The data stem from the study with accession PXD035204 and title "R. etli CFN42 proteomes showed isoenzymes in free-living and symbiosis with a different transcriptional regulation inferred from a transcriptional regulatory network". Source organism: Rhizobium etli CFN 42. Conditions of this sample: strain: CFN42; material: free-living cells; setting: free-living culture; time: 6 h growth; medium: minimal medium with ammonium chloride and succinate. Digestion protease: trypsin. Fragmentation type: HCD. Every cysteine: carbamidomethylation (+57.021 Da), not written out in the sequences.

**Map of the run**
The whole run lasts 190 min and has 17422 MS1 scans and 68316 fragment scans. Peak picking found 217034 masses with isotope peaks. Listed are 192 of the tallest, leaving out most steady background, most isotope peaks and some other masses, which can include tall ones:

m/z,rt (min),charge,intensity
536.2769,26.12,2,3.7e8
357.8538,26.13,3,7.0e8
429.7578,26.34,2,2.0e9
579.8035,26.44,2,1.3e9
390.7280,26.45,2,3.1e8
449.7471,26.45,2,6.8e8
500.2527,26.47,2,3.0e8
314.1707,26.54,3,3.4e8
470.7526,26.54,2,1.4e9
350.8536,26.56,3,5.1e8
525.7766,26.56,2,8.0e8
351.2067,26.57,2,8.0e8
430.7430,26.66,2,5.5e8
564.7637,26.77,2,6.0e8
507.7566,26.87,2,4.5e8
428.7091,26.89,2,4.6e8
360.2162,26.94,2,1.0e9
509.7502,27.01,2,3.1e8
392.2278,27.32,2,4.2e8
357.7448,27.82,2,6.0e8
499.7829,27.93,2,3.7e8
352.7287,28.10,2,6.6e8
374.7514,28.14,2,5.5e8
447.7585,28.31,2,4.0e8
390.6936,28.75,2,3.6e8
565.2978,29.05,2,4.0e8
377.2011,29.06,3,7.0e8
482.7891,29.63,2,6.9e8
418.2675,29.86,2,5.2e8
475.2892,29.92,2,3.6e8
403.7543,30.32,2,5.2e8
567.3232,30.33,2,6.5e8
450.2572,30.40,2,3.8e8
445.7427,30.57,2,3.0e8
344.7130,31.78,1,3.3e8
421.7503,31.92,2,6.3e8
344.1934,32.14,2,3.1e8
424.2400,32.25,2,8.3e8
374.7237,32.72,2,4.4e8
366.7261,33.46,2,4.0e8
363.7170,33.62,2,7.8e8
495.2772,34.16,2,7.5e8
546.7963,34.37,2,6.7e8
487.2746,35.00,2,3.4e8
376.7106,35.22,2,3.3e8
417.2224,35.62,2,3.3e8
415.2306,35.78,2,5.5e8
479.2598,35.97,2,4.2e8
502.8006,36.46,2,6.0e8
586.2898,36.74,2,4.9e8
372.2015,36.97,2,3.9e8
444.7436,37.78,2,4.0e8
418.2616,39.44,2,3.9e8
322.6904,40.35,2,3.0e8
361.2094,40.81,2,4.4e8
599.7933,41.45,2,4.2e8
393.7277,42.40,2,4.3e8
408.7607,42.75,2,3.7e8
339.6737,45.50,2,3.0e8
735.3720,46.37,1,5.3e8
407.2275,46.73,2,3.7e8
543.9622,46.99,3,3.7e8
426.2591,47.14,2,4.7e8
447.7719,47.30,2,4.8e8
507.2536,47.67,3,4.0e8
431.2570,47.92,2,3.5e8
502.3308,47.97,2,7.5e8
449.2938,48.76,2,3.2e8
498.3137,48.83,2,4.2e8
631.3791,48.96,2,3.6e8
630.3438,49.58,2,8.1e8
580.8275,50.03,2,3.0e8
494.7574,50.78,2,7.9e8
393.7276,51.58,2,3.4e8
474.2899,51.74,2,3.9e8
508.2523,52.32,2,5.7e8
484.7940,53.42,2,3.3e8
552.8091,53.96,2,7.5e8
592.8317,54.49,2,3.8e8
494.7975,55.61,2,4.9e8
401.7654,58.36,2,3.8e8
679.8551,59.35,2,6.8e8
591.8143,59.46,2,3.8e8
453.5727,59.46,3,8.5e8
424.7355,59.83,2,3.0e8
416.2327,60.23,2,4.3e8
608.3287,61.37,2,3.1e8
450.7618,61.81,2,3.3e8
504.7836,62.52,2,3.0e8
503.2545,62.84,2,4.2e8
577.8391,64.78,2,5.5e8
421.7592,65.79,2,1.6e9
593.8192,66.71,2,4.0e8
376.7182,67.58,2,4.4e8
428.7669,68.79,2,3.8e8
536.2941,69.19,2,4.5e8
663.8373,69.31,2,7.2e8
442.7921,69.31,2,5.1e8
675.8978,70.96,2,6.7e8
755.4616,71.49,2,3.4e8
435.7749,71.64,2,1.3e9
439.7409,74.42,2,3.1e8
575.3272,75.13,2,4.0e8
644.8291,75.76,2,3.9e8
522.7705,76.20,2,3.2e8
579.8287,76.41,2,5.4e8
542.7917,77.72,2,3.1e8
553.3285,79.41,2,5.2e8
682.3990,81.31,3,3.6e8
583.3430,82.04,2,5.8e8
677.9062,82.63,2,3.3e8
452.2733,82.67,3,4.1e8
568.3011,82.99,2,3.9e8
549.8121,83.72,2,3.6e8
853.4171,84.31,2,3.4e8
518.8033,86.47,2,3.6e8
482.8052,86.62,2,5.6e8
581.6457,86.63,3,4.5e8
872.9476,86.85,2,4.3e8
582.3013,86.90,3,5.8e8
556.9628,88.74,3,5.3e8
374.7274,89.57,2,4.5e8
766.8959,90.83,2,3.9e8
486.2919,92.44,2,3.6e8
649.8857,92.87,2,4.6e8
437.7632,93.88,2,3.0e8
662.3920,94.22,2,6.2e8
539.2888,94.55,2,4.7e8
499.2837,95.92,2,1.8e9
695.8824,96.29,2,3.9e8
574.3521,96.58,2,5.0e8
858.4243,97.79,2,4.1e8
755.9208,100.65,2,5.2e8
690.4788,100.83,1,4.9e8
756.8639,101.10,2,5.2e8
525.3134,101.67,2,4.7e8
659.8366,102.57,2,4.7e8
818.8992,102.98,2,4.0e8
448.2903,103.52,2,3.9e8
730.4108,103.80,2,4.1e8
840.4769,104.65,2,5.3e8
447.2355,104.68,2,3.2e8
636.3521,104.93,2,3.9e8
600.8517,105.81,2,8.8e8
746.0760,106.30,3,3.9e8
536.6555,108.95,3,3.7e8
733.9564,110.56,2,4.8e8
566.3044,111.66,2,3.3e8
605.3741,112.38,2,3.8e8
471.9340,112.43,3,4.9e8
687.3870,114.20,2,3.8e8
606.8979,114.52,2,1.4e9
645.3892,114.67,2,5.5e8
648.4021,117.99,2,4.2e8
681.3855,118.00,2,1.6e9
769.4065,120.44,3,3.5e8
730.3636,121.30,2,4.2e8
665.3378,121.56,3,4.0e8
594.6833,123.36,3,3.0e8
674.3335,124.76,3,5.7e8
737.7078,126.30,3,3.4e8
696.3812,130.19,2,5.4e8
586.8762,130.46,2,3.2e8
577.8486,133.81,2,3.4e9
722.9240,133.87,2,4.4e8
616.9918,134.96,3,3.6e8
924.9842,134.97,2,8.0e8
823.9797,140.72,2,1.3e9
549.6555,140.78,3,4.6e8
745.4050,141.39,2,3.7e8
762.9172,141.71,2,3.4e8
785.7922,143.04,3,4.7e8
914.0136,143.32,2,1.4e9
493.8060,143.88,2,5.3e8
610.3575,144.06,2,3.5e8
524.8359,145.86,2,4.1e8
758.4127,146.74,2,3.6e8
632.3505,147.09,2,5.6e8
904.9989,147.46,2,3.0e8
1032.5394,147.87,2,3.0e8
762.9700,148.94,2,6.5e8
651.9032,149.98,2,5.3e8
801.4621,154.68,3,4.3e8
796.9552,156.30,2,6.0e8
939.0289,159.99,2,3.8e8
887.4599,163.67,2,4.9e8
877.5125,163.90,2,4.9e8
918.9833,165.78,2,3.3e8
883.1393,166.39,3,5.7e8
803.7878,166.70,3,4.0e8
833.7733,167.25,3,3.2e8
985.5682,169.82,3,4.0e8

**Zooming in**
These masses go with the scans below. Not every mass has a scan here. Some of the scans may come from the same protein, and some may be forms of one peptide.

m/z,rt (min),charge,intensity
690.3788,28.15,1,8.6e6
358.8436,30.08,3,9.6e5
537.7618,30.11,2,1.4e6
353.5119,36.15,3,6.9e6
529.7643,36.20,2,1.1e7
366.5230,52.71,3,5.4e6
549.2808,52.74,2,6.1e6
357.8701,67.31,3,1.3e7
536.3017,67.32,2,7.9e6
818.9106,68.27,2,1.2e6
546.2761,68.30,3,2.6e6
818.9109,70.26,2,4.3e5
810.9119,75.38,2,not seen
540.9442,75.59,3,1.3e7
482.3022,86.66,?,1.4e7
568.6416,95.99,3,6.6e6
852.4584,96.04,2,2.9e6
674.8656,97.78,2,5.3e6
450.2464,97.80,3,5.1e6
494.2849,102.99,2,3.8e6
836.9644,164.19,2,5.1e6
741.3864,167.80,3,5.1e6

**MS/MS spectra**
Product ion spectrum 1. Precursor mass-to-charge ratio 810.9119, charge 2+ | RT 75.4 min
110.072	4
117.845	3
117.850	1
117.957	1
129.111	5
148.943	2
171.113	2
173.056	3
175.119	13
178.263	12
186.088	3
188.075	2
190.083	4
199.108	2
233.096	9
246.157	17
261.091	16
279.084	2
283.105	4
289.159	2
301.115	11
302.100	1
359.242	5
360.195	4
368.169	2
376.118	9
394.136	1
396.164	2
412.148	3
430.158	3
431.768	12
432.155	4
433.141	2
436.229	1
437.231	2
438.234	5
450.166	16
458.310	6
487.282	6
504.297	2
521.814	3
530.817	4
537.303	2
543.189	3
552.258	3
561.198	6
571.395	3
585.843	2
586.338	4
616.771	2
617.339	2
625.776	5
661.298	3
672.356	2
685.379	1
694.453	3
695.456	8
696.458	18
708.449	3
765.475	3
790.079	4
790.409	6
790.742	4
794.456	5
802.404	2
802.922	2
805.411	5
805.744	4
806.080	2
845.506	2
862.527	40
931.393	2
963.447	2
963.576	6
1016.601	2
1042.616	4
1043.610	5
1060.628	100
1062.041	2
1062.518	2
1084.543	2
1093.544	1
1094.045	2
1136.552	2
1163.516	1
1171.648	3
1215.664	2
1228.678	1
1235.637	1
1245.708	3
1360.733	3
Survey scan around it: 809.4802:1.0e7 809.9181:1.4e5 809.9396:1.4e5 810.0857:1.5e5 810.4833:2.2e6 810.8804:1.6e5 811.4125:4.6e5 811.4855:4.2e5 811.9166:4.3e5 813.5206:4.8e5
Fragment assignments: 110.072 immonium H; 171.113 int(PT-CO); 173.056 int(DG); 175.119 y1; 186.088 int(GQ); 199.108 int(PT); 233.096 a2; 246.157 y2; 261.091 b2; 301.115 int(DGQ); 302.100 int(EDG); 359.242 y3; 376.118 b3; 430.158 int(EDGQ); 431.768 y8^2; 433.141 b4; 458.310 y4; 504.297 int(PGHLV); 521.814 y10-H2O^2; 530.817 y10^2; 543.189 b5-H2O; 561.198 b5; 571.395 y5; 585.843 y11-H2O^2; 586.338 y11-NH3^2; 672.356 y13-NH3^2; 708.449 y6; 765.475 y7; 802.404 prec-NH3^2; 845.506 y8-NH3; 862.527 y8; 963.576 y9; 1042.616 y10-H2O; 1043.610 y10-NH3; 1060.628 y10; 1163.516 b11; 1228.678 y12-NH3; 1245.708 y12; 1360.733 y13
Ranked matches:
* MEDGQPTPGHLVIAR - 99%
From: Methyltransferase protein (RHE_CH02423, Q2K7I5)

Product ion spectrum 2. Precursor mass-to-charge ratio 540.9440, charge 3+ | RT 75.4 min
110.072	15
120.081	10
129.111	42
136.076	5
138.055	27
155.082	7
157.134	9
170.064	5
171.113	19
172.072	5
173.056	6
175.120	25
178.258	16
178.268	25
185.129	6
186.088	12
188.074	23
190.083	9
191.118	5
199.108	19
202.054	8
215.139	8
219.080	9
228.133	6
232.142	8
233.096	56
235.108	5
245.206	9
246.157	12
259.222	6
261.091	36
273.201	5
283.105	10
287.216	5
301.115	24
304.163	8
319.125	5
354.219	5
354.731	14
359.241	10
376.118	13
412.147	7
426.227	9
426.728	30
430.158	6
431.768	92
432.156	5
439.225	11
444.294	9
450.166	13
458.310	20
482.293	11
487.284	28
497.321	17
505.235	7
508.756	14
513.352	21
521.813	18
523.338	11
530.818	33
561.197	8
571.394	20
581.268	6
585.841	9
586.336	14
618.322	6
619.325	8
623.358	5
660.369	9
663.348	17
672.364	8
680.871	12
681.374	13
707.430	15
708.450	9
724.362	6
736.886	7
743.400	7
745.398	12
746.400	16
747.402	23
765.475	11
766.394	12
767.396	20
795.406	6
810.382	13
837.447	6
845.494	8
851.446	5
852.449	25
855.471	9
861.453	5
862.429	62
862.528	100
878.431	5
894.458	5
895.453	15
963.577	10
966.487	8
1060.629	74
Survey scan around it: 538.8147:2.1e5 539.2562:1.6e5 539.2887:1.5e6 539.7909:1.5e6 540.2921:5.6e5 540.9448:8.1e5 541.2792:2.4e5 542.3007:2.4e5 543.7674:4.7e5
The same neutral mass as scan 1, at another charge and at about the same time. Recurring here: scan 1's y5, y6, y7, y8, y8^2, y9, y10 and y10^2.
Fragment assignments: 110.072 immonium H; 155.082 int(PG); 157.134 int(IA-CO); 171.113 int(PT-CO); 173.056 int(DG); 175.120 y1; 185.129 int(IA); 186.088 int(GQ); 199.108 int(PT); 233.096 a2; 246.157 y2; 261.091 b2; 301.115 int(DGQ); 354.731 y6^2; 359.241 y3; 376.118 b3; 430.158 int(EDGQ); 431.768 y8^2; 458.310 y4; 482.293 y9^2; 521.813 y10-H2O^2; 530.818 y10^2; 561.197 b5; 571.394 y5; 585.841 y11-H2O^2; 586.336 y11-NH3^2; 623.358 y12^2; 672.364 y13-NH3^2; 680.871 y13^2; 681.374 y13^2 iso1; 708.450 y6; 736.886 y14-NH3^2; 745.398 y14^2; 765.475 y7; 845.494 y8-NH3; 862.528 y8; 963.577 y9; 1060.629 y10
Ranked matches:
* MEDGQPTPGHLVIAR - 99%
From: Methyltransferase protein (RHE_CH02423, Q2K7I5)

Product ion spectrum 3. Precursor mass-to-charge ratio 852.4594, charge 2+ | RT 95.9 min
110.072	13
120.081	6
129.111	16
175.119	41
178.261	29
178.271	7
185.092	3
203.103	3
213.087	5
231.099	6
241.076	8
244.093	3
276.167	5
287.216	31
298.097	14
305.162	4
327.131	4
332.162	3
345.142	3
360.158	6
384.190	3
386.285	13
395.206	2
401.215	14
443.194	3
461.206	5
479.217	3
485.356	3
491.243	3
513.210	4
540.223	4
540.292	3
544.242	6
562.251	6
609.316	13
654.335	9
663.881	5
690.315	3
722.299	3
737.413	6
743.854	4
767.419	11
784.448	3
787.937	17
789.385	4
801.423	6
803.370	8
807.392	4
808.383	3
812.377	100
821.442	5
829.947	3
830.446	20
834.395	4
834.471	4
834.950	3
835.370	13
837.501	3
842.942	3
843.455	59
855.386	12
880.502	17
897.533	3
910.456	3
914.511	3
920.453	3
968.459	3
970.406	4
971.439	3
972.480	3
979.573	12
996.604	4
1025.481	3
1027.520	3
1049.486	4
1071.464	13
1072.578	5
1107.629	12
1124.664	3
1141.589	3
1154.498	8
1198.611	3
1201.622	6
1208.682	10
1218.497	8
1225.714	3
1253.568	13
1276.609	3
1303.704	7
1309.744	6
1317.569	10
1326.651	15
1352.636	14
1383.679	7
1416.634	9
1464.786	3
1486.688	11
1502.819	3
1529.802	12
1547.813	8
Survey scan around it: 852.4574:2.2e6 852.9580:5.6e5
Fragment assignments: 120.081 immonium F; 175.119 y1; 203.103 a2; 213.087 b2-H2O; 231.099 b2; 360.158 b3-H2O; 384.190 y3-NH3; 401.215 y3; 461.206 b4-H2O; 479.217 b4; 540.292 y4-NH3; 562.251 b5-H2O; 654.335 y5-NH3; 663.881 y11^2; 690.315 b6-H2O; 737.413 y12^2; 767.419 y6-NH3; 784.448 y6; 787.937 y13^2; 789.385 b7-H2O; 807.392 b7; 843.455 prec-H2O^2; 880.502 y7-NH3; 897.533 y7; 979.573 y8-NH3; 996.604 y8; 1107.629 y9-NH3; 1124.664 y9; 1208.682 y10-NH3; 1225.714 y10; 1303.704 b11; 1309.744 y11-NH3; 1529.802 b13
Ranked matches:
* ETFTTQVLLNRPER - 99%
From: Hypothetical conserved protein (RHE_CH01943, Q2K8V7)

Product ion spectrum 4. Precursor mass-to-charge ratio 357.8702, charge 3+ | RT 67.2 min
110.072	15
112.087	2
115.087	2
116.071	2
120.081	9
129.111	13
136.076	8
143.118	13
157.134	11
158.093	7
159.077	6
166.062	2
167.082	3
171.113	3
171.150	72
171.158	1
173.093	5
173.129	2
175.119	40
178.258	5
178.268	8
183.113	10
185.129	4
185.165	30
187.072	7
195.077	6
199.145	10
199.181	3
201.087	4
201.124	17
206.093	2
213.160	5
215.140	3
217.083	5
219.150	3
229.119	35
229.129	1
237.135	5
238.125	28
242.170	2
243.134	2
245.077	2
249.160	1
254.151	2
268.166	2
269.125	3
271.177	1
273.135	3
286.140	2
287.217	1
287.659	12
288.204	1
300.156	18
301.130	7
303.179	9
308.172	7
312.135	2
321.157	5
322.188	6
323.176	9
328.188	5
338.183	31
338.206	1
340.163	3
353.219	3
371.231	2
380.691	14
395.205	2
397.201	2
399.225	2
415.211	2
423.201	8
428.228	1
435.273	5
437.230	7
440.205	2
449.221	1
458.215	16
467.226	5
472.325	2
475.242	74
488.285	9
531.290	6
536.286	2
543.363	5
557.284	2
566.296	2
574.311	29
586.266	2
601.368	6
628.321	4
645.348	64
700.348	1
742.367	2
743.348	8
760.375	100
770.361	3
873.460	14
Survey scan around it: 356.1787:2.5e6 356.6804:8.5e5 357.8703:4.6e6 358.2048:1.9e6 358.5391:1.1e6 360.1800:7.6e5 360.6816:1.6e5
Fragment assignments: 110.072 immonium H; 112.087 immonium R-NH3; 136.076 immonium Y; 143.118 int(AV-CO); 158.093 y1-NH3; 159.077 int(DA-CO); 171.113 int(AV); 171.150 a2; 175.119 y1; 185.165 int(VL-CO); 187.072 int(DA); 199.145 b2; 201.124 int(LD-CO); 213.160 int(VL); 229.119 int(LD); 237.135 int(VH); 238.125 y3^2; 273.135 int(HY-CO); 286.140 int(DAV); 287.659 y4^2; 300.156 int(LDA); 301.130 int(HY); 308.172 int(AVH); 321.157 y2-NH3; 323.176 y5^2; 328.188 int(VLD); 338.183 y2; 380.691 y6^2; 399.225 int(VLDA); 423.201 int(DAVH); 428.228 y7-H2O^2; 437.230 y7^2; 458.215 y3-NH3; 475.242 y3; 557.284 y4-NH3; 574.311 y4; 628.321 y5-NH3; 645.348 y5; 742.367 y6-H2O; 743.348 y6-NH3; 760.375 y6; 873.460 y7
Ranked matches:
* VVLDAVHYR - 99%
From: Polysaccharide ABC transporter, ATP-binding protein (wzt, Q2KC68)

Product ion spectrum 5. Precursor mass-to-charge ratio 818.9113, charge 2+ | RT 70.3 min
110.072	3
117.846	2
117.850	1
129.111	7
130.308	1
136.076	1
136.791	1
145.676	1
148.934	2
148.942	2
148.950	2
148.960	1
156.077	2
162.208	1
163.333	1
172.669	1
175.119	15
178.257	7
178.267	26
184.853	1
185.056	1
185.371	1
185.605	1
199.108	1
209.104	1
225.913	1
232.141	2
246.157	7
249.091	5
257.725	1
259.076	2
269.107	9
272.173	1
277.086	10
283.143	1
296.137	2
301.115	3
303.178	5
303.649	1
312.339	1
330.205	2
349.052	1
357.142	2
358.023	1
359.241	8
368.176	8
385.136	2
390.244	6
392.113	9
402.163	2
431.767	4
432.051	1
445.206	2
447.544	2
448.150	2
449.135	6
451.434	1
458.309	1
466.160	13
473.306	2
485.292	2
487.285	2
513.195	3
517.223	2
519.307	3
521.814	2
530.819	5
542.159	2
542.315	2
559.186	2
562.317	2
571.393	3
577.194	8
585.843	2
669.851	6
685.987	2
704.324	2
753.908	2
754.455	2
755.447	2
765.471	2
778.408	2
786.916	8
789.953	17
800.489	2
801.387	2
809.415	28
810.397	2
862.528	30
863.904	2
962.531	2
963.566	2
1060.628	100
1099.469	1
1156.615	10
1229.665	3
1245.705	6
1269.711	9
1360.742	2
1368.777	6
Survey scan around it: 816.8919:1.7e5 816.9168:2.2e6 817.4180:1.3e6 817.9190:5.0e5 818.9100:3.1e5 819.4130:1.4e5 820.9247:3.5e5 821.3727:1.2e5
Against scan 2, the neutral mass is about 16.00 Da heavier. The peaks in common include scan 2's y3, y4, y5, y7, y8, y8^2, y10 and y10^2. Shifted by that mass: scan 2's b2 to 277.086, b3 to 392.113, b5 to 577.194.
Fragment assignments: 110.072 immonium H; 175.119 y1; 199.108 int(PT); 246.157 y2; 249.091 a2; 259.076 b2-H2O; 277.086 b2; 283.143 int(GQP); 301.115 int(DGQ); 359.241 y3; 385.136 b4-CH4SO; 392.113 b3; 431.767 y8^2; 449.135 b4; 458.309 y4; 513.195 b5-CH4SO; 521.814 y10-H2O^2; 530.819 y10^2; 559.186 b5-H2O; 571.393 y5; 577.194 b5; 585.843 y11-H2O^2; 765.471 y7; 786.916 prec-CH4SO^2; 810.397 prec-NH3^2; 862.528 y8; 1060.628 y10; 1245.705 y12; 1360.742 y13
Ranked matches:
* M[Oxidation]EDGQPTPGHLVIAR - 99%
From: Methyltransferase protein (RHE_CH02423, Q2K7I5)

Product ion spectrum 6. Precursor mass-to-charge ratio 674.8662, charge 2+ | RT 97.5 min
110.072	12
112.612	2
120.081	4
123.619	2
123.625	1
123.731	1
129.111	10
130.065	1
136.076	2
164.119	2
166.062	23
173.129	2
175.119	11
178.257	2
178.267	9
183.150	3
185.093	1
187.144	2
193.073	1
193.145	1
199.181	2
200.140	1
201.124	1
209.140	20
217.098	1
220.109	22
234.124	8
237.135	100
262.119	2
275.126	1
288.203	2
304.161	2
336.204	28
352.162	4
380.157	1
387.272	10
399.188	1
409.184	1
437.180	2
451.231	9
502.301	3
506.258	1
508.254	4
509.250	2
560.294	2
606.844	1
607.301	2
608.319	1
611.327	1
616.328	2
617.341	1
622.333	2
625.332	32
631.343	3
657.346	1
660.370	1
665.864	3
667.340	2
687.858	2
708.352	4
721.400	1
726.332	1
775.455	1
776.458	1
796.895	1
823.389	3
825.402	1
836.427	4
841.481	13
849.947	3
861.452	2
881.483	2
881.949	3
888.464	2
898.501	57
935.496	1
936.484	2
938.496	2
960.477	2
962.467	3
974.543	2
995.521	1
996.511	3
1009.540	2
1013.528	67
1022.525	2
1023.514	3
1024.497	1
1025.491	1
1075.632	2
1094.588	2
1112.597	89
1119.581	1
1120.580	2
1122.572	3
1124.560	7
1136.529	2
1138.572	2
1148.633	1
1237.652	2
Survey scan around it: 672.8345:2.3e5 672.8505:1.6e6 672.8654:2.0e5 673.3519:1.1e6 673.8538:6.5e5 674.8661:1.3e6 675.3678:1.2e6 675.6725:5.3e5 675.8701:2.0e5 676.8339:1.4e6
Fragment assignments: 110.072 immonium H; 175.119 y1; 209.140 a2; 237.135 b2; 288.203 y2; 336.204 b3; 352.162 int(HVD); 387.272 y3; 409.184 int(HVDG); 451.231 b4; 502.301 y4; 508.254 b5; 616.328 y11-H2O^2; 625.332 y11^2; 631.343 y5; 665.864 prec-H2O^2; 841.481 y7; 881.483 y8-NH3; 898.501 y8; 962.467 b9; 995.521 y9-H2O; 996.511 y9-NH3; 1013.528 y9; 1094.588 y10-H2O; 1112.597 y10
Ranked matches:
* VHVDGPIEDVIR - 99%
From: Polysaccharide ABC transporter, ATP-binding protein (wzt, Q2KC68)
Probable second peptide in the scan: DNPSVDVIYGNR/2 at m/z 674.83, with 509.250 y4; 622.333 y5; 721.400 y6; 836.427 y7; 935.496 y8; 1022.525 y9; 1119.581 y10

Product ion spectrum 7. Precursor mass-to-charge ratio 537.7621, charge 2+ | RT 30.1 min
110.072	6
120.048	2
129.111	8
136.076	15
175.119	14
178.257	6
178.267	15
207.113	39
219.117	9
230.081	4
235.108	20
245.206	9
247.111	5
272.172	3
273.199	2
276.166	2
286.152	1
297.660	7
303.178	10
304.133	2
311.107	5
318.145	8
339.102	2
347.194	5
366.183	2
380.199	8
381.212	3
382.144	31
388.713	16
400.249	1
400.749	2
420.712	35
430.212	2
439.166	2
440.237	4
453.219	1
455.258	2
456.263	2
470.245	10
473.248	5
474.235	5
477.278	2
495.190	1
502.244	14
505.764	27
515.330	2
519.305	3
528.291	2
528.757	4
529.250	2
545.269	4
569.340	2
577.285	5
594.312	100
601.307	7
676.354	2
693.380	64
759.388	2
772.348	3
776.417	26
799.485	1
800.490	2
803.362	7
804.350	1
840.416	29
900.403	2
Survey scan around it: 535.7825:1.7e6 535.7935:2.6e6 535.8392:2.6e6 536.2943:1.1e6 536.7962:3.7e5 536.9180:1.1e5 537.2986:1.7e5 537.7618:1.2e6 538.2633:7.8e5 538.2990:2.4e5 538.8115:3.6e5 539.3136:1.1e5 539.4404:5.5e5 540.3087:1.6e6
Fragment assignments: 110.072 immonium H; 136.076 immonium Y; 175.119 y1; 207.113 a2; 219.117 int(M[Oxidation]V-CO); 235.108 b2; 247.111 int(M[Oxidation]V); 286.152 y2-NH3; 297.660 y5^2; 303.178 y2; 304.133 int(M[Oxidation]VG); 311.107 int(YM[Oxidation]); 318.145 b3-CH4SO; 347.194 y6^2; 382.144 b3; 388.713 y7-CH4SO^2; 420.712 y7^2; 440.237 y3; 470.245 y8-CH4SO^2; 474.235 b5-CH4SO; 502.244 y8^2; 505.764 prec-CH4SO^2; 528.757 prec-H2O^2; 529.250 prec-NH3^2; 577.285 y5-NH3; 594.312 y5; 676.354 y6-NH3; 693.380 y6; 772.348 b7; 776.417 y7-CH4SO; 840.416 y7; 900.403 b8
Ranked matches:
* AYM[Oxidation]VGPHQR - 99%
From: Methyltransferase protein (RHE_CH02423, Q2K7I5)

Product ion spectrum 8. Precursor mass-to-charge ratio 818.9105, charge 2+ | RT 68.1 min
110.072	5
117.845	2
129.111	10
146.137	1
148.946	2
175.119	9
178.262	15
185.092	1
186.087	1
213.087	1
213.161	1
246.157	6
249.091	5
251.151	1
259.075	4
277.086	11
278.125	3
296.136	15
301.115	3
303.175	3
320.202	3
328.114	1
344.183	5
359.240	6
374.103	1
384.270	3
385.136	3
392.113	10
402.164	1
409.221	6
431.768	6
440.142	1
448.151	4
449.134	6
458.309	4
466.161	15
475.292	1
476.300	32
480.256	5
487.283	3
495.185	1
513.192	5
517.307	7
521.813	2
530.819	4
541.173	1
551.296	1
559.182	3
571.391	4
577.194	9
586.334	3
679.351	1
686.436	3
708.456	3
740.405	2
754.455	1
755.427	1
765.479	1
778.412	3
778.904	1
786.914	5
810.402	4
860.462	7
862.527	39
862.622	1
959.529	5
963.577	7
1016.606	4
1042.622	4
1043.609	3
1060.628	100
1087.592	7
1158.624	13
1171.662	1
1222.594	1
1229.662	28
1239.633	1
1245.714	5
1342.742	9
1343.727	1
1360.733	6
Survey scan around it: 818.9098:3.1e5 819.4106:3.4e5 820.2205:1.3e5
The same precursor as scan 5, but 2 min earlier. The peaks in common include scan 5's y5, y7, y8, y8^2, y10, y10^2, y12 and y13.
Fragment assignments: 110.072 immonium H; 175.119 y1; 186.087 int(GQ); 213.087 b2-CH4SO; 213.161 int(LV); 246.157 y2; 249.091 a2; 251.151 int(HL); 259.075 b2-H2O; 277.086 b2; 301.115 int(DGQ); 328.114 b3-CH4SO; 359.240 y3; 374.103 b3-H2O; 385.136 b4-CH4SO; 392.113 b3; 431.768 y8^2; 449.134 b4; 458.309 y4; 513.192 b5-CH4SO; 521.813 y10-H2O^2; 530.819 y10^2; 559.182 b5-H2O; 571.391 y5; 577.194 b5; 586.334 y11-NH3^2; 708.456 y6; 765.479 y7; 786.914 prec-CH4SO^2; 810.402 prec-NH3^2; 862.527 y8; 963.577 y9; 1042.622 y10-H2O; 1043.609 y10-NH3; 1060.628 y10; 1171.662 y11-NH3; 1245.714 y12; 1360.733 y13
Ranked matches:
* M[Oxidation]EDGQPTPGHLVIAR - 99%
From: Methyltransferase protein (RHE_CH02423, Q2K7I5)
Probable second peptide in the scan: SAHIAAQVSQNVSGIR/2 at m/z 819.44, with 296.136 b3; 409.221 b4; 480.256 b5; 551.296 b6; 679.351 b7; 860.462 y8; 959.529 y9; 1087.592 y10; 1158.624 y11; 1229.662 y12; 1342.742 y13

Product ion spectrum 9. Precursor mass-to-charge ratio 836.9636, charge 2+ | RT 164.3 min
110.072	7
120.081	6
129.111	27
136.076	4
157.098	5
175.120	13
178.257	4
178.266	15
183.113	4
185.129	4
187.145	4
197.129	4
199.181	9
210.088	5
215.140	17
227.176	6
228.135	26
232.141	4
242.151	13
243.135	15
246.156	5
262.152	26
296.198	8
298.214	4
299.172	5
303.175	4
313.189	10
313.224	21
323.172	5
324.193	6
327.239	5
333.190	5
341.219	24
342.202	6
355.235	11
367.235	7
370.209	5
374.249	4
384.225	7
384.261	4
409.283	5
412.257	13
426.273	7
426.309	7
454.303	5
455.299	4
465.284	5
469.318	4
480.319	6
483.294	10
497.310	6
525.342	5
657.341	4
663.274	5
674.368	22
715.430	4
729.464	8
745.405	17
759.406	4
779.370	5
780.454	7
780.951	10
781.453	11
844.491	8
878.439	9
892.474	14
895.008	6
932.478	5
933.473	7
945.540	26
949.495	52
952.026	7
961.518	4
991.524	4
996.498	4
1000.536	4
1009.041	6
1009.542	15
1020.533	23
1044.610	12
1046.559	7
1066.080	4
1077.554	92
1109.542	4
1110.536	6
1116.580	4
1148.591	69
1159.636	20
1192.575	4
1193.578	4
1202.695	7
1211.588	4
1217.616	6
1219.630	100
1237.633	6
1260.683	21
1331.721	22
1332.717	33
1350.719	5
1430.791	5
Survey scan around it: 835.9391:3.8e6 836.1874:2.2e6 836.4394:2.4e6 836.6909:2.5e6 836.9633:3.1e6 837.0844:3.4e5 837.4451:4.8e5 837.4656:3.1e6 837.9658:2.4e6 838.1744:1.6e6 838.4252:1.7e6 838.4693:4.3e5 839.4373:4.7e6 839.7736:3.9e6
Fragment assignments: 120.081 immonium F; 157.098 b2; 175.120 y1; 185.129 int(AL); 187.145 int(LT-CO); 197.129 int(LT-H2O); 199.181 int(LI-CO); 215.140 int(LT); 227.176 int(LI); 228.135 b3; 232.141 y2; 242.151 int(GAL); 298.214 int(ALI); 313.189 int(IAAG); 313.224 a4; 333.190 y3; 341.219 b4; 355.235 int(GALI); 426.309 a5; 454.303 b5; 525.342 b6; 657.341 y6-NH3; 674.368 y6; 745.405 y7; 781.453 b10; 892.474 y8; 949.495 y9; 1020.533 y10; 1077.554 y11; 1148.591 y12; 1219.630 y13; 1332.717 y14
Ranked matches:
* VGALIAAGAGFAPMLTGR - 99%
From: Polysaccharide ABC transporter, ATP-binding protein (wzt, Q2KC68)

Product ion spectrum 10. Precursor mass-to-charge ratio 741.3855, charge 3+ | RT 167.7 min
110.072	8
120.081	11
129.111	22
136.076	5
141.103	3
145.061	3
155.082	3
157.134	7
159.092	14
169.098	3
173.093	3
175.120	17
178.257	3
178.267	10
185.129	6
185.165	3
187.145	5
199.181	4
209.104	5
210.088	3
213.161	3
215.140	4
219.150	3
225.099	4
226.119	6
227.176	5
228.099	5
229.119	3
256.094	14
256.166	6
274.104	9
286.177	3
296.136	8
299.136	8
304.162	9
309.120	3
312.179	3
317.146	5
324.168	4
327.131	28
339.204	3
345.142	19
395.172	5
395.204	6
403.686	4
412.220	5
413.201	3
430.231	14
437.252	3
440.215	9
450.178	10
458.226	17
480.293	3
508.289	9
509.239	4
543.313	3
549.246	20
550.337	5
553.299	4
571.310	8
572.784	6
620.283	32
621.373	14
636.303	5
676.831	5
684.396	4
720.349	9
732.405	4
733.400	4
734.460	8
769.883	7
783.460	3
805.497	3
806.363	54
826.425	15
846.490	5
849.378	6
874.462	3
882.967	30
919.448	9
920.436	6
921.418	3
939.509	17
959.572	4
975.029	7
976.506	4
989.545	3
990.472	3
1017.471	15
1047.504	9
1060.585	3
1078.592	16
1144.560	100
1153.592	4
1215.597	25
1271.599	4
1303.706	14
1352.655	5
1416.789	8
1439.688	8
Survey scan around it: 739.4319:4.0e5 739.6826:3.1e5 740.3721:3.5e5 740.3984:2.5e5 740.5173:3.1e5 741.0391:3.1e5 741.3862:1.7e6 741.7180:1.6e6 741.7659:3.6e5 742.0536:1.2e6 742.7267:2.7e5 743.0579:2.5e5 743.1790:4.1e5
Fragment assignments: 110.072 immonium H; 141.103 int(AP-CO); 145.061 a2; 155.082 int(PG); 157.134 int(AI-CO); 159.092 immonium W; 169.098 int(AP); 173.093 int(TA); 175.120 y1; 185.129 int(AI); 185.165 int(LV-CO); 199.181 int(II-CO); 209.104 int(HA); 213.161 int(LV); 225.099 int(SH); 226.119 int(APG); 227.176 int(II); 256.094 b3-H2O; 274.104 b3; 286.177 int(TAI); 296.136 int(SHA); 317.146 a4; 324.168 int(VSH); 327.131 b4-H2O; 339.204 int(PGAI); 345.142 b4; 395.172 y6-NH3^2; 395.204 int(VSHA); 403.686 y6^2; 430.231 a5; 437.252 int(LVSH); 440.215 b5-H2O; 450.178 y3; 458.226 b5; 543.313 a6; 549.246 y4; 553.299 b6-H2O; 571.310 b6; 572.784 y10^2; 620.283 y5; 676.831 y12^2; 684.396 b7; 720.349 y13^2; 769.883 y14^2; 783.460 b8; 806.363 y6; 826.425 y15^2; 882.967 y16^2; 919.448 y7; 939.509 y17^2; 975.029 y18^2; 989.545 b10-H2O; 1047.504 y9; 1060.585 b11-H2O; 1078.592 b11; 1144.560 y10; 1215.597 y11; 1303.706 b14; 1352.655 y12; 1416.789 b15; 1439.688 y13
Ranked matches:
* N[Deamidated]GTAIILVSHAPGAIWAVCDR - 99%
From: Polysaccharide ABC transporter, ATP-binding protein (wzt, Q2KC68)

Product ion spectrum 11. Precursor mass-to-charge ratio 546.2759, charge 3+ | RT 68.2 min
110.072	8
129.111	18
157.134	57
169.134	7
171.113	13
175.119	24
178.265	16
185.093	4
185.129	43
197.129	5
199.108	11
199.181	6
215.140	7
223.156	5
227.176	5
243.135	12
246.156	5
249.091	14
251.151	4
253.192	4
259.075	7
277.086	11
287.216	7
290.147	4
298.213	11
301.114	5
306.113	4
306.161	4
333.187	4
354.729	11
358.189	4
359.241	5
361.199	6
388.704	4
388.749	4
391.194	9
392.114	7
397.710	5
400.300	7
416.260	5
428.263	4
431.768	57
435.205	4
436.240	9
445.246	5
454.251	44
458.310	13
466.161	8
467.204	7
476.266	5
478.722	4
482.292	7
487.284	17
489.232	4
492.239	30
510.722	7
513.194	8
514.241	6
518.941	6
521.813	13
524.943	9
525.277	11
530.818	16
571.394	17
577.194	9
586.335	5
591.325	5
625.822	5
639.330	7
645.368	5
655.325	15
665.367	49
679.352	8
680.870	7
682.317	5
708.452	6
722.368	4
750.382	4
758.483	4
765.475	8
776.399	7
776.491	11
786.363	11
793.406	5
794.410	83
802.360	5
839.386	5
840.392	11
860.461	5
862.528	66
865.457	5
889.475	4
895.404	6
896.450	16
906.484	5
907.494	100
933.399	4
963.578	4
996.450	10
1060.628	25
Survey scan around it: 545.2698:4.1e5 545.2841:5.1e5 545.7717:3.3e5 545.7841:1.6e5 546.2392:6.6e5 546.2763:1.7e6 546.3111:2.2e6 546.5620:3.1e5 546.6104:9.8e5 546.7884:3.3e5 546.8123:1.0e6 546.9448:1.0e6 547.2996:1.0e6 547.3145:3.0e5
The same neutral mass as scan 8, in a different charge state and at about the same time. Recurring here: scan 8's y5, y6, y7, y8, y8^2, y9, y10 and y10^2.
Fragment assignments: 110.072 immonium H; 175.119 y1; 246.156 y2; 249.091 a2; 259.075 b2-H2O; 277.086 b2; 301.114 int(DGQ); 354.729 y6^2; 359.241 y3; 392.114 b3; 431.768 y8^2; 454.251 y13^3; 458.310 y4; 482.292 y9^2; 513.194 b5-CH4SO; 521.813 y10-H2O^2; 524.943 prec-CH4SO^3; 525.277 prec-CH4SO^3 iso1; 530.818 y10^2; 571.394 y5; 577.194 b5; 586.335 y11-NH3^2; 680.870 y13^2; 708.452 y6; 765.475 y7; 862.528 y8; 963.578 y9; 1060.628 y10
Ranked matches:
* M[Oxidation]EDGQPTPGHLVIAR - 99%
From: Methyltransferase protein (RHE_CH02423, Q2K7I5)

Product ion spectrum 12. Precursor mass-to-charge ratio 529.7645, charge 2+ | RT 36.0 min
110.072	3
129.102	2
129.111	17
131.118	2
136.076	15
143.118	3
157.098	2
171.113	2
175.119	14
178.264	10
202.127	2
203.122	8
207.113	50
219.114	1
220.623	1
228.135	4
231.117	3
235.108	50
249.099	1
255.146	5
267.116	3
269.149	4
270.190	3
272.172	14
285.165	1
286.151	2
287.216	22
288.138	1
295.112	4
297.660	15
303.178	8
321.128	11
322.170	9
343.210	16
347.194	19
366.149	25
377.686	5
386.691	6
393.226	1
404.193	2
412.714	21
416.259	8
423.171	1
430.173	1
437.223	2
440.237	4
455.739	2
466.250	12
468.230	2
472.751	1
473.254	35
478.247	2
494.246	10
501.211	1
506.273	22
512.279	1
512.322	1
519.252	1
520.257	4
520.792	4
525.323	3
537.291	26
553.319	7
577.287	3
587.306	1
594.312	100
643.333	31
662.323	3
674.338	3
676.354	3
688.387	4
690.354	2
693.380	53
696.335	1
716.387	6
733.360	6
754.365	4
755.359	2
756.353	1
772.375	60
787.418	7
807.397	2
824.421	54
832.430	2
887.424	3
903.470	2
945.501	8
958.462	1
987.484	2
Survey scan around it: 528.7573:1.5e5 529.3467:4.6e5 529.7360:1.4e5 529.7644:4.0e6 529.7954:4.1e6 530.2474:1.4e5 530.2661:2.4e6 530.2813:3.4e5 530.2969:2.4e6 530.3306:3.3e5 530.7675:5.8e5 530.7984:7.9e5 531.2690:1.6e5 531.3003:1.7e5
Against scan 7, the neutral mass is about 16.00 Da lighter. The peaks in common include scan 7's b2, y1, y2, y3, y5, y5^2, y6 and y6^2. Moved by the same mass, divided by the ion's charge: scan 7's b3 to 366.149, b7 to 756.353, y7 to 824.421, y7^2 to 412.714, y8^2 to 494.246.
Fragment assignments: 110.072 immonium H; 129.102 int(VG-CO); 136.076 immonium Y; 157.098 int(VG); 175.119 y1; 203.122 int(MV-CO); 207.113 a2; 231.117 int(MV); 235.108 b2; 267.116 int(YM-CO); 269.149 y4^2; 285.165 y2-H2O; 286.151 y2-NH3; 288.138 int(MVG); 295.112 int(YM); 297.660 y5^2; 303.178 y2; 347.194 y6^2; 366.149 b3; 412.714 y7^2; 440.237 y3; 494.246 y8^2; 537.291 y4; 577.287 y5-NH3; 594.312 y5; 676.354 y6-NH3; 693.380 y6; 756.353 b7; 807.397 y7-NH3; 824.421 y7; 987.484 y8
Ranked matches:
* AYMVGPHQR - 99%
From: Methyltransferase protein (RHE_CH02423, Q2K7I5)

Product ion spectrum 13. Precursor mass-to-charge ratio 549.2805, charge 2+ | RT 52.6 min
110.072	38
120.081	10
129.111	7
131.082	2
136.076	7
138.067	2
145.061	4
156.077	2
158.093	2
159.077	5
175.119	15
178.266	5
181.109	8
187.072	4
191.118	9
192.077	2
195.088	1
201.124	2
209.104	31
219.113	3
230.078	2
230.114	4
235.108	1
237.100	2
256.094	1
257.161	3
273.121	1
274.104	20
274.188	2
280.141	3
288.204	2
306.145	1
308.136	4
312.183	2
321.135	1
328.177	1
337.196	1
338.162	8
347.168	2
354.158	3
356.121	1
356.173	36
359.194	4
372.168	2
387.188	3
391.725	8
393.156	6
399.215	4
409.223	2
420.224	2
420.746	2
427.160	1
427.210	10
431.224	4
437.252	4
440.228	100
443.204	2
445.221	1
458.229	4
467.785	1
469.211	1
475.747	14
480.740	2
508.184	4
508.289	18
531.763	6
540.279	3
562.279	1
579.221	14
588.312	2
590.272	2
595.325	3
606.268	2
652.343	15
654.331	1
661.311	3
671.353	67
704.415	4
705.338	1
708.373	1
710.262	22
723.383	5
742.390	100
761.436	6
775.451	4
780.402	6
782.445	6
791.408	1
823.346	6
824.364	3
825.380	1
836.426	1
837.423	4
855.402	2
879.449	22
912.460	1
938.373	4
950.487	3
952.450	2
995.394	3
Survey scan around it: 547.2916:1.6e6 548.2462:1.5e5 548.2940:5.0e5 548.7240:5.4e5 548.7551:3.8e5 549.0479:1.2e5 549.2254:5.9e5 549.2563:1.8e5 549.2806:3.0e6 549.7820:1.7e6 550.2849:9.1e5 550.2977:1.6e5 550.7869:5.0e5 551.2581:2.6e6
Fragment assignments: 110.072 immonium H; 120.081 immonium F; 136.076 immonium Y; 158.093 y1-NH3; 175.119 y1; 181.109 int(AH-CO); 191.118 a2; 209.104 int(AH); 219.113 b2; 235.108 int(AY); 257.161 y2-NH3; 274.188 y2; 280.141 int(AHA); 306.145 int(AYA); 328.177 a3; 338.162 b3-H2O; 356.173 b3; 372.168 int(HAY); 399.215 a4; 420.224 y3-NH3; 427.210 b4; 437.252 y3; 440.228 y7^2; 443.204 int(AHAY); 469.211 int(AYAY); 475.747 y8^2; 508.289 y4; 540.279 prec-H2O^2; 562.279 a5; 590.272 b5; 654.331 y5-NH3; 661.311 b6; 671.353 y5; 742.390 y6; 879.449 y7; 950.487 y8
Ranked matches:
* FAHAYAYVR - 99%
From: Methyltransferase protein (RHE_CH02423, Q2K7I5)

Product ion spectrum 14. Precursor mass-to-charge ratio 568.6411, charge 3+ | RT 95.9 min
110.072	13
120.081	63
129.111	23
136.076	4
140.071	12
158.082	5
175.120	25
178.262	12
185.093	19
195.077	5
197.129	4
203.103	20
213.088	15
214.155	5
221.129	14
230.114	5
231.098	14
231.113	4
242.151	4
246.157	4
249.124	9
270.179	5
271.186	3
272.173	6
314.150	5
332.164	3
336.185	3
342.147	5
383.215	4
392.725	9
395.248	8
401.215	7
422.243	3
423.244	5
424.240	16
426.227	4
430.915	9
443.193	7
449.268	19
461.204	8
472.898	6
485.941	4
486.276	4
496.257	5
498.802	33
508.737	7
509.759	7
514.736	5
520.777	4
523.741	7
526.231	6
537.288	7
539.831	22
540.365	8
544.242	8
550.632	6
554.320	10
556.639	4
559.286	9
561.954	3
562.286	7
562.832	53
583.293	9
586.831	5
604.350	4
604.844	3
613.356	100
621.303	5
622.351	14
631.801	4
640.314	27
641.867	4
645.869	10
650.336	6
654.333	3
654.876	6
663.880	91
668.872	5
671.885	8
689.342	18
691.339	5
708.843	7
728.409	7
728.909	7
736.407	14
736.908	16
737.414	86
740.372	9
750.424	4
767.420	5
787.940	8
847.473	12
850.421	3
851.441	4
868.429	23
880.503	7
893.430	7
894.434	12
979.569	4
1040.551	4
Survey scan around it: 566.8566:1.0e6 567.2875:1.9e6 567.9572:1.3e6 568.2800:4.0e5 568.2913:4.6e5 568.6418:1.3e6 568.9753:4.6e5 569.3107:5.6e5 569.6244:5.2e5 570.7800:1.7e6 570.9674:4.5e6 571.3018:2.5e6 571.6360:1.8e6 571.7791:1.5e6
The same neutral mass as scan 3, in a different charge state and at about the same time. Shared peaks include scan 3's b2, y1, y3, y11^2, y12^2 and y13^2.
Fragment assignments: 120.081 immonium F; 175.120 y1; 203.103 a2; 213.088 b2-H2O; 221.129 int(TF-CO); 230.114 int(TQ); 231.098 b2; 231.113 int(TF-H2O); 249.124 int(TF); 336.185 y5^2; 392.725 y6^2; 401.215 y3; 449.268 y7^2; 461.204 b4-H2O; 498.802 y8^2; 554.320 y9-NH3^2; 562.832 y9^2; 604.350 y10-H2O^2; 604.844 y10-NH3^2; 613.356 y10^2; 654.333 y5-NH3; 654.876 y11-H2O^2; 663.880 y11^2; 728.409 y12-H2O^2; 728.909 y12-H2O^2 iso1; 737.414 y12^2; 767.420 y6-NH3; 787.940 y13^2; 880.503 y7-NH3; 979.569 y8-NH3
Ranked matches:
* ETFTTQVLLNRPER - 99%
From: Hypothetical conserved protein (RHE_CH01943, Q2K8V7)

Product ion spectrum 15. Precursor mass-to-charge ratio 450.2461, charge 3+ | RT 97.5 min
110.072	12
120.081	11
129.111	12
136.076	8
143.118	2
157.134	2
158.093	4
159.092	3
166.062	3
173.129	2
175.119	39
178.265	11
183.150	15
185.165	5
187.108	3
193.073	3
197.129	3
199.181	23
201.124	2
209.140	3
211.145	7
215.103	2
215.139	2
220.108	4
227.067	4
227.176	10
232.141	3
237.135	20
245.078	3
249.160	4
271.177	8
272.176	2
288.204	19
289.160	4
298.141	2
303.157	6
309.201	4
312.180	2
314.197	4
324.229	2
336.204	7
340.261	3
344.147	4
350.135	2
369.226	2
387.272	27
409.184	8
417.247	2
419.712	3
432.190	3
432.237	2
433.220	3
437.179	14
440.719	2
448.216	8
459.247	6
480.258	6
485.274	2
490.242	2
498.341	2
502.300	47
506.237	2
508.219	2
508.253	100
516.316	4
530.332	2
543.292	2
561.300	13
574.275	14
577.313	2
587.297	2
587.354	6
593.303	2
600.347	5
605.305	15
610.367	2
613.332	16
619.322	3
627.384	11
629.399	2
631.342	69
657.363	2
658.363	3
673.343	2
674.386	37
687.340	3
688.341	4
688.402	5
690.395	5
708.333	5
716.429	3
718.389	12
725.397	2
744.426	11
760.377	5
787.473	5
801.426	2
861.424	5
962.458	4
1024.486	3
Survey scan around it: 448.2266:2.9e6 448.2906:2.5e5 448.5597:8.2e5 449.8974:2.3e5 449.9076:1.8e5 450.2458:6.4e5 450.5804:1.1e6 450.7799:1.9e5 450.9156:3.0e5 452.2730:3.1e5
Same neutral mass as scan 6, at another charge and at about the same time. Recurring here: scan 6's b3, b5, b9, y1, y2, y3, y4 and y5.
Fragment assignments: 110.072 immonium H; 158.093 y1-NH3; 175.119 y1; 183.150 int(PI-CO); 187.108 int(VD-CO); 209.140 a2; 211.145 int(PI); 215.103 int(VD); 227.067 int(ED-H2O); 237.135 b2; 245.078 int(ED); 271.177 y2-NH3; 288.204 y2; 303.157 b6^2; 336.204 b3; 344.147 int(EDV); 387.272 y3; 409.184 int(HVDG); 433.220 b4-H2O; 480.258 a5; 485.274 y4-NH3; 490.242 b5-H2O; 502.300 y4; 508.253 b5; 577.313 a6; 587.297 b6-H2O; 605.305 b6; 613.332 y5-H2O; 631.342 y5; 690.395 a7; 718.389 b7; 744.426 y6; 962.458 b9
Ranked matches:
* VHVDGPIEDVIR - 99%
From: Polysaccharide ABC transporter, ATP-binding protein (wzt, Q2KC68)

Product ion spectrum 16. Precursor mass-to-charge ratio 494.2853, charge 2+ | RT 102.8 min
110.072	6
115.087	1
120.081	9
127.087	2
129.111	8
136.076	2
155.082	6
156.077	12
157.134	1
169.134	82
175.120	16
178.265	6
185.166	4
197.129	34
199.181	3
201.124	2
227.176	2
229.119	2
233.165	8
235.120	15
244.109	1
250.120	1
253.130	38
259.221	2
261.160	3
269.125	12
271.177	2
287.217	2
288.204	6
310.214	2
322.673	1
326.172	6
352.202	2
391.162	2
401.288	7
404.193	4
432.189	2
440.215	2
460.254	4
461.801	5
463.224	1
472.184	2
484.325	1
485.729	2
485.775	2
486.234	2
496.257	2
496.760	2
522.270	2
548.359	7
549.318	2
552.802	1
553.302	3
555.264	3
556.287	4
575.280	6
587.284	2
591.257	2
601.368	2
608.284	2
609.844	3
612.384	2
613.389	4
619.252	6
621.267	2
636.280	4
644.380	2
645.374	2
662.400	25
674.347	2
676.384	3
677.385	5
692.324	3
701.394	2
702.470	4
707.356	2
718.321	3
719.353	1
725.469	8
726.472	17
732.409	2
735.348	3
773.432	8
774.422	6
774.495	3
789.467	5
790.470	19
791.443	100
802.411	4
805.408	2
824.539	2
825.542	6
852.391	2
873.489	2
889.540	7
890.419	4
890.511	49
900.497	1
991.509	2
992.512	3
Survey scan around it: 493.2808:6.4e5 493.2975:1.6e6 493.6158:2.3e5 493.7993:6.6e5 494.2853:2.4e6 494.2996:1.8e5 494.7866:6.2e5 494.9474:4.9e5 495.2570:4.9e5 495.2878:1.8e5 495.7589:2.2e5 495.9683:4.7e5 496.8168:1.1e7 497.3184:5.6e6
Fragment assignments: 120.081 immonium F; 169.134 a2; 175.120 y1; 197.129 b2; 199.181 int(IL-CO); 201.124 int(VE-CO); 227.176 int(IL); 229.119 int(VE); 233.165 int(FI-CO); 261.160 int(FI); 271.177 y2-NH3; 288.204 y2; 326.172 b3; 391.162 int(ENF); 401.288 y3; 440.215 b4; 485.775 prec-NH3^2; 548.359 y4; 587.284 b5; 645.374 y5-NH3; 662.400 y5; 773.432 y6-H2O; 774.422 y6-NH3; 791.443 y6; 873.489 y7-NH3; 890.511 y7
Ranked matches:
* PVENFILR - 99%
From: Polysaccharide ABC transporter, ATP-binding protein (wzt, Q2KC68)

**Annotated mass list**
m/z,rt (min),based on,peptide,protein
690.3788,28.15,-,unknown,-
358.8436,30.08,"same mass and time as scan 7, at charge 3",AYM[Oxidation]VGPHQR,Methyltransferase protein (Q2K7I5)
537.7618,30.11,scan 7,AYM[Oxidation]VGPHQR,Methyltransferase protein (Q2K7I5)
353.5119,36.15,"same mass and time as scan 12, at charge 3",AYMVGPHQR,Methyltransferase protein (Q2K7I5)
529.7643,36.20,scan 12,AYMVGPHQR,Methyltransferase protein (Q2K7I5)
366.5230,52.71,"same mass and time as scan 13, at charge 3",FAHAYAYVR,Methyltransferase protein (Q2K7I5)
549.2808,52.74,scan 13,FAHAYAYVR,Methyltransferase protein (Q2K7I5)
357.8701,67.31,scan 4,VVLDAVHYR,wzt
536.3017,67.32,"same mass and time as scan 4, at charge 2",VVLDAVHYR,wzt
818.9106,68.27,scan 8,M[Oxidation]EDGQPTPGHLVIAR,Methyltransferase protein (Q2K7I5)
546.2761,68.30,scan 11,M[Oxidation]EDGQPTPGHLVIAR,Methyltransferase protein (Q2K7I5)
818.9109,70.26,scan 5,M[Oxidation]EDGQPTPGHLVIAR,Methyltransferase protein (Q2K7I5)
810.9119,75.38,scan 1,MEDGQPTPGHLVIAR,Methyltransferase protein (Q2K7I5)
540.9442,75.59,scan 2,MEDGQPTPGHLVIAR,Methyltransferase protein (Q2K7I5)
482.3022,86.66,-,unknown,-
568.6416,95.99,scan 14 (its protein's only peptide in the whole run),ETFTTQVLLNRPER,Hypothetical conserved protein (Q2K8V7) (rests on one peptide)
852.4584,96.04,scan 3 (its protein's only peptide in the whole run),ETFTTQVLLNRPER,Hypothetical conserved protein (Q2K8V7) (rests on one peptide)
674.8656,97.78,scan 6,VHVDGPIEDVIR,wzt
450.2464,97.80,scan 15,VHVDGPIEDVIR,wzt
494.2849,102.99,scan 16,PVENFILR,wzt
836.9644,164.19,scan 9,VGALIAAGAGFAPMLTGR,wzt
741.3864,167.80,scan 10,N[Deamidated]GTAIILVSHAPGAIWAVCDR,wzt

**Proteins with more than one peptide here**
- Scans 1, 2, 5, 7, 8, 11, 12 and 13: 3 peptides of Methyltransferase protein (RHE_CH02423, Q2K7I5). These scans cover residues 218-235 and 255-269 of its 272 residues.
- Scans 4, 6, 9, 10, 15 and 16: 5 peptides of Polysaccharide ABC transporter, ATP-binding protein (wzt, Q2KC68). These scans cover residues 101-118, 207-227, 236-247 and 332-348 of its 443 residues.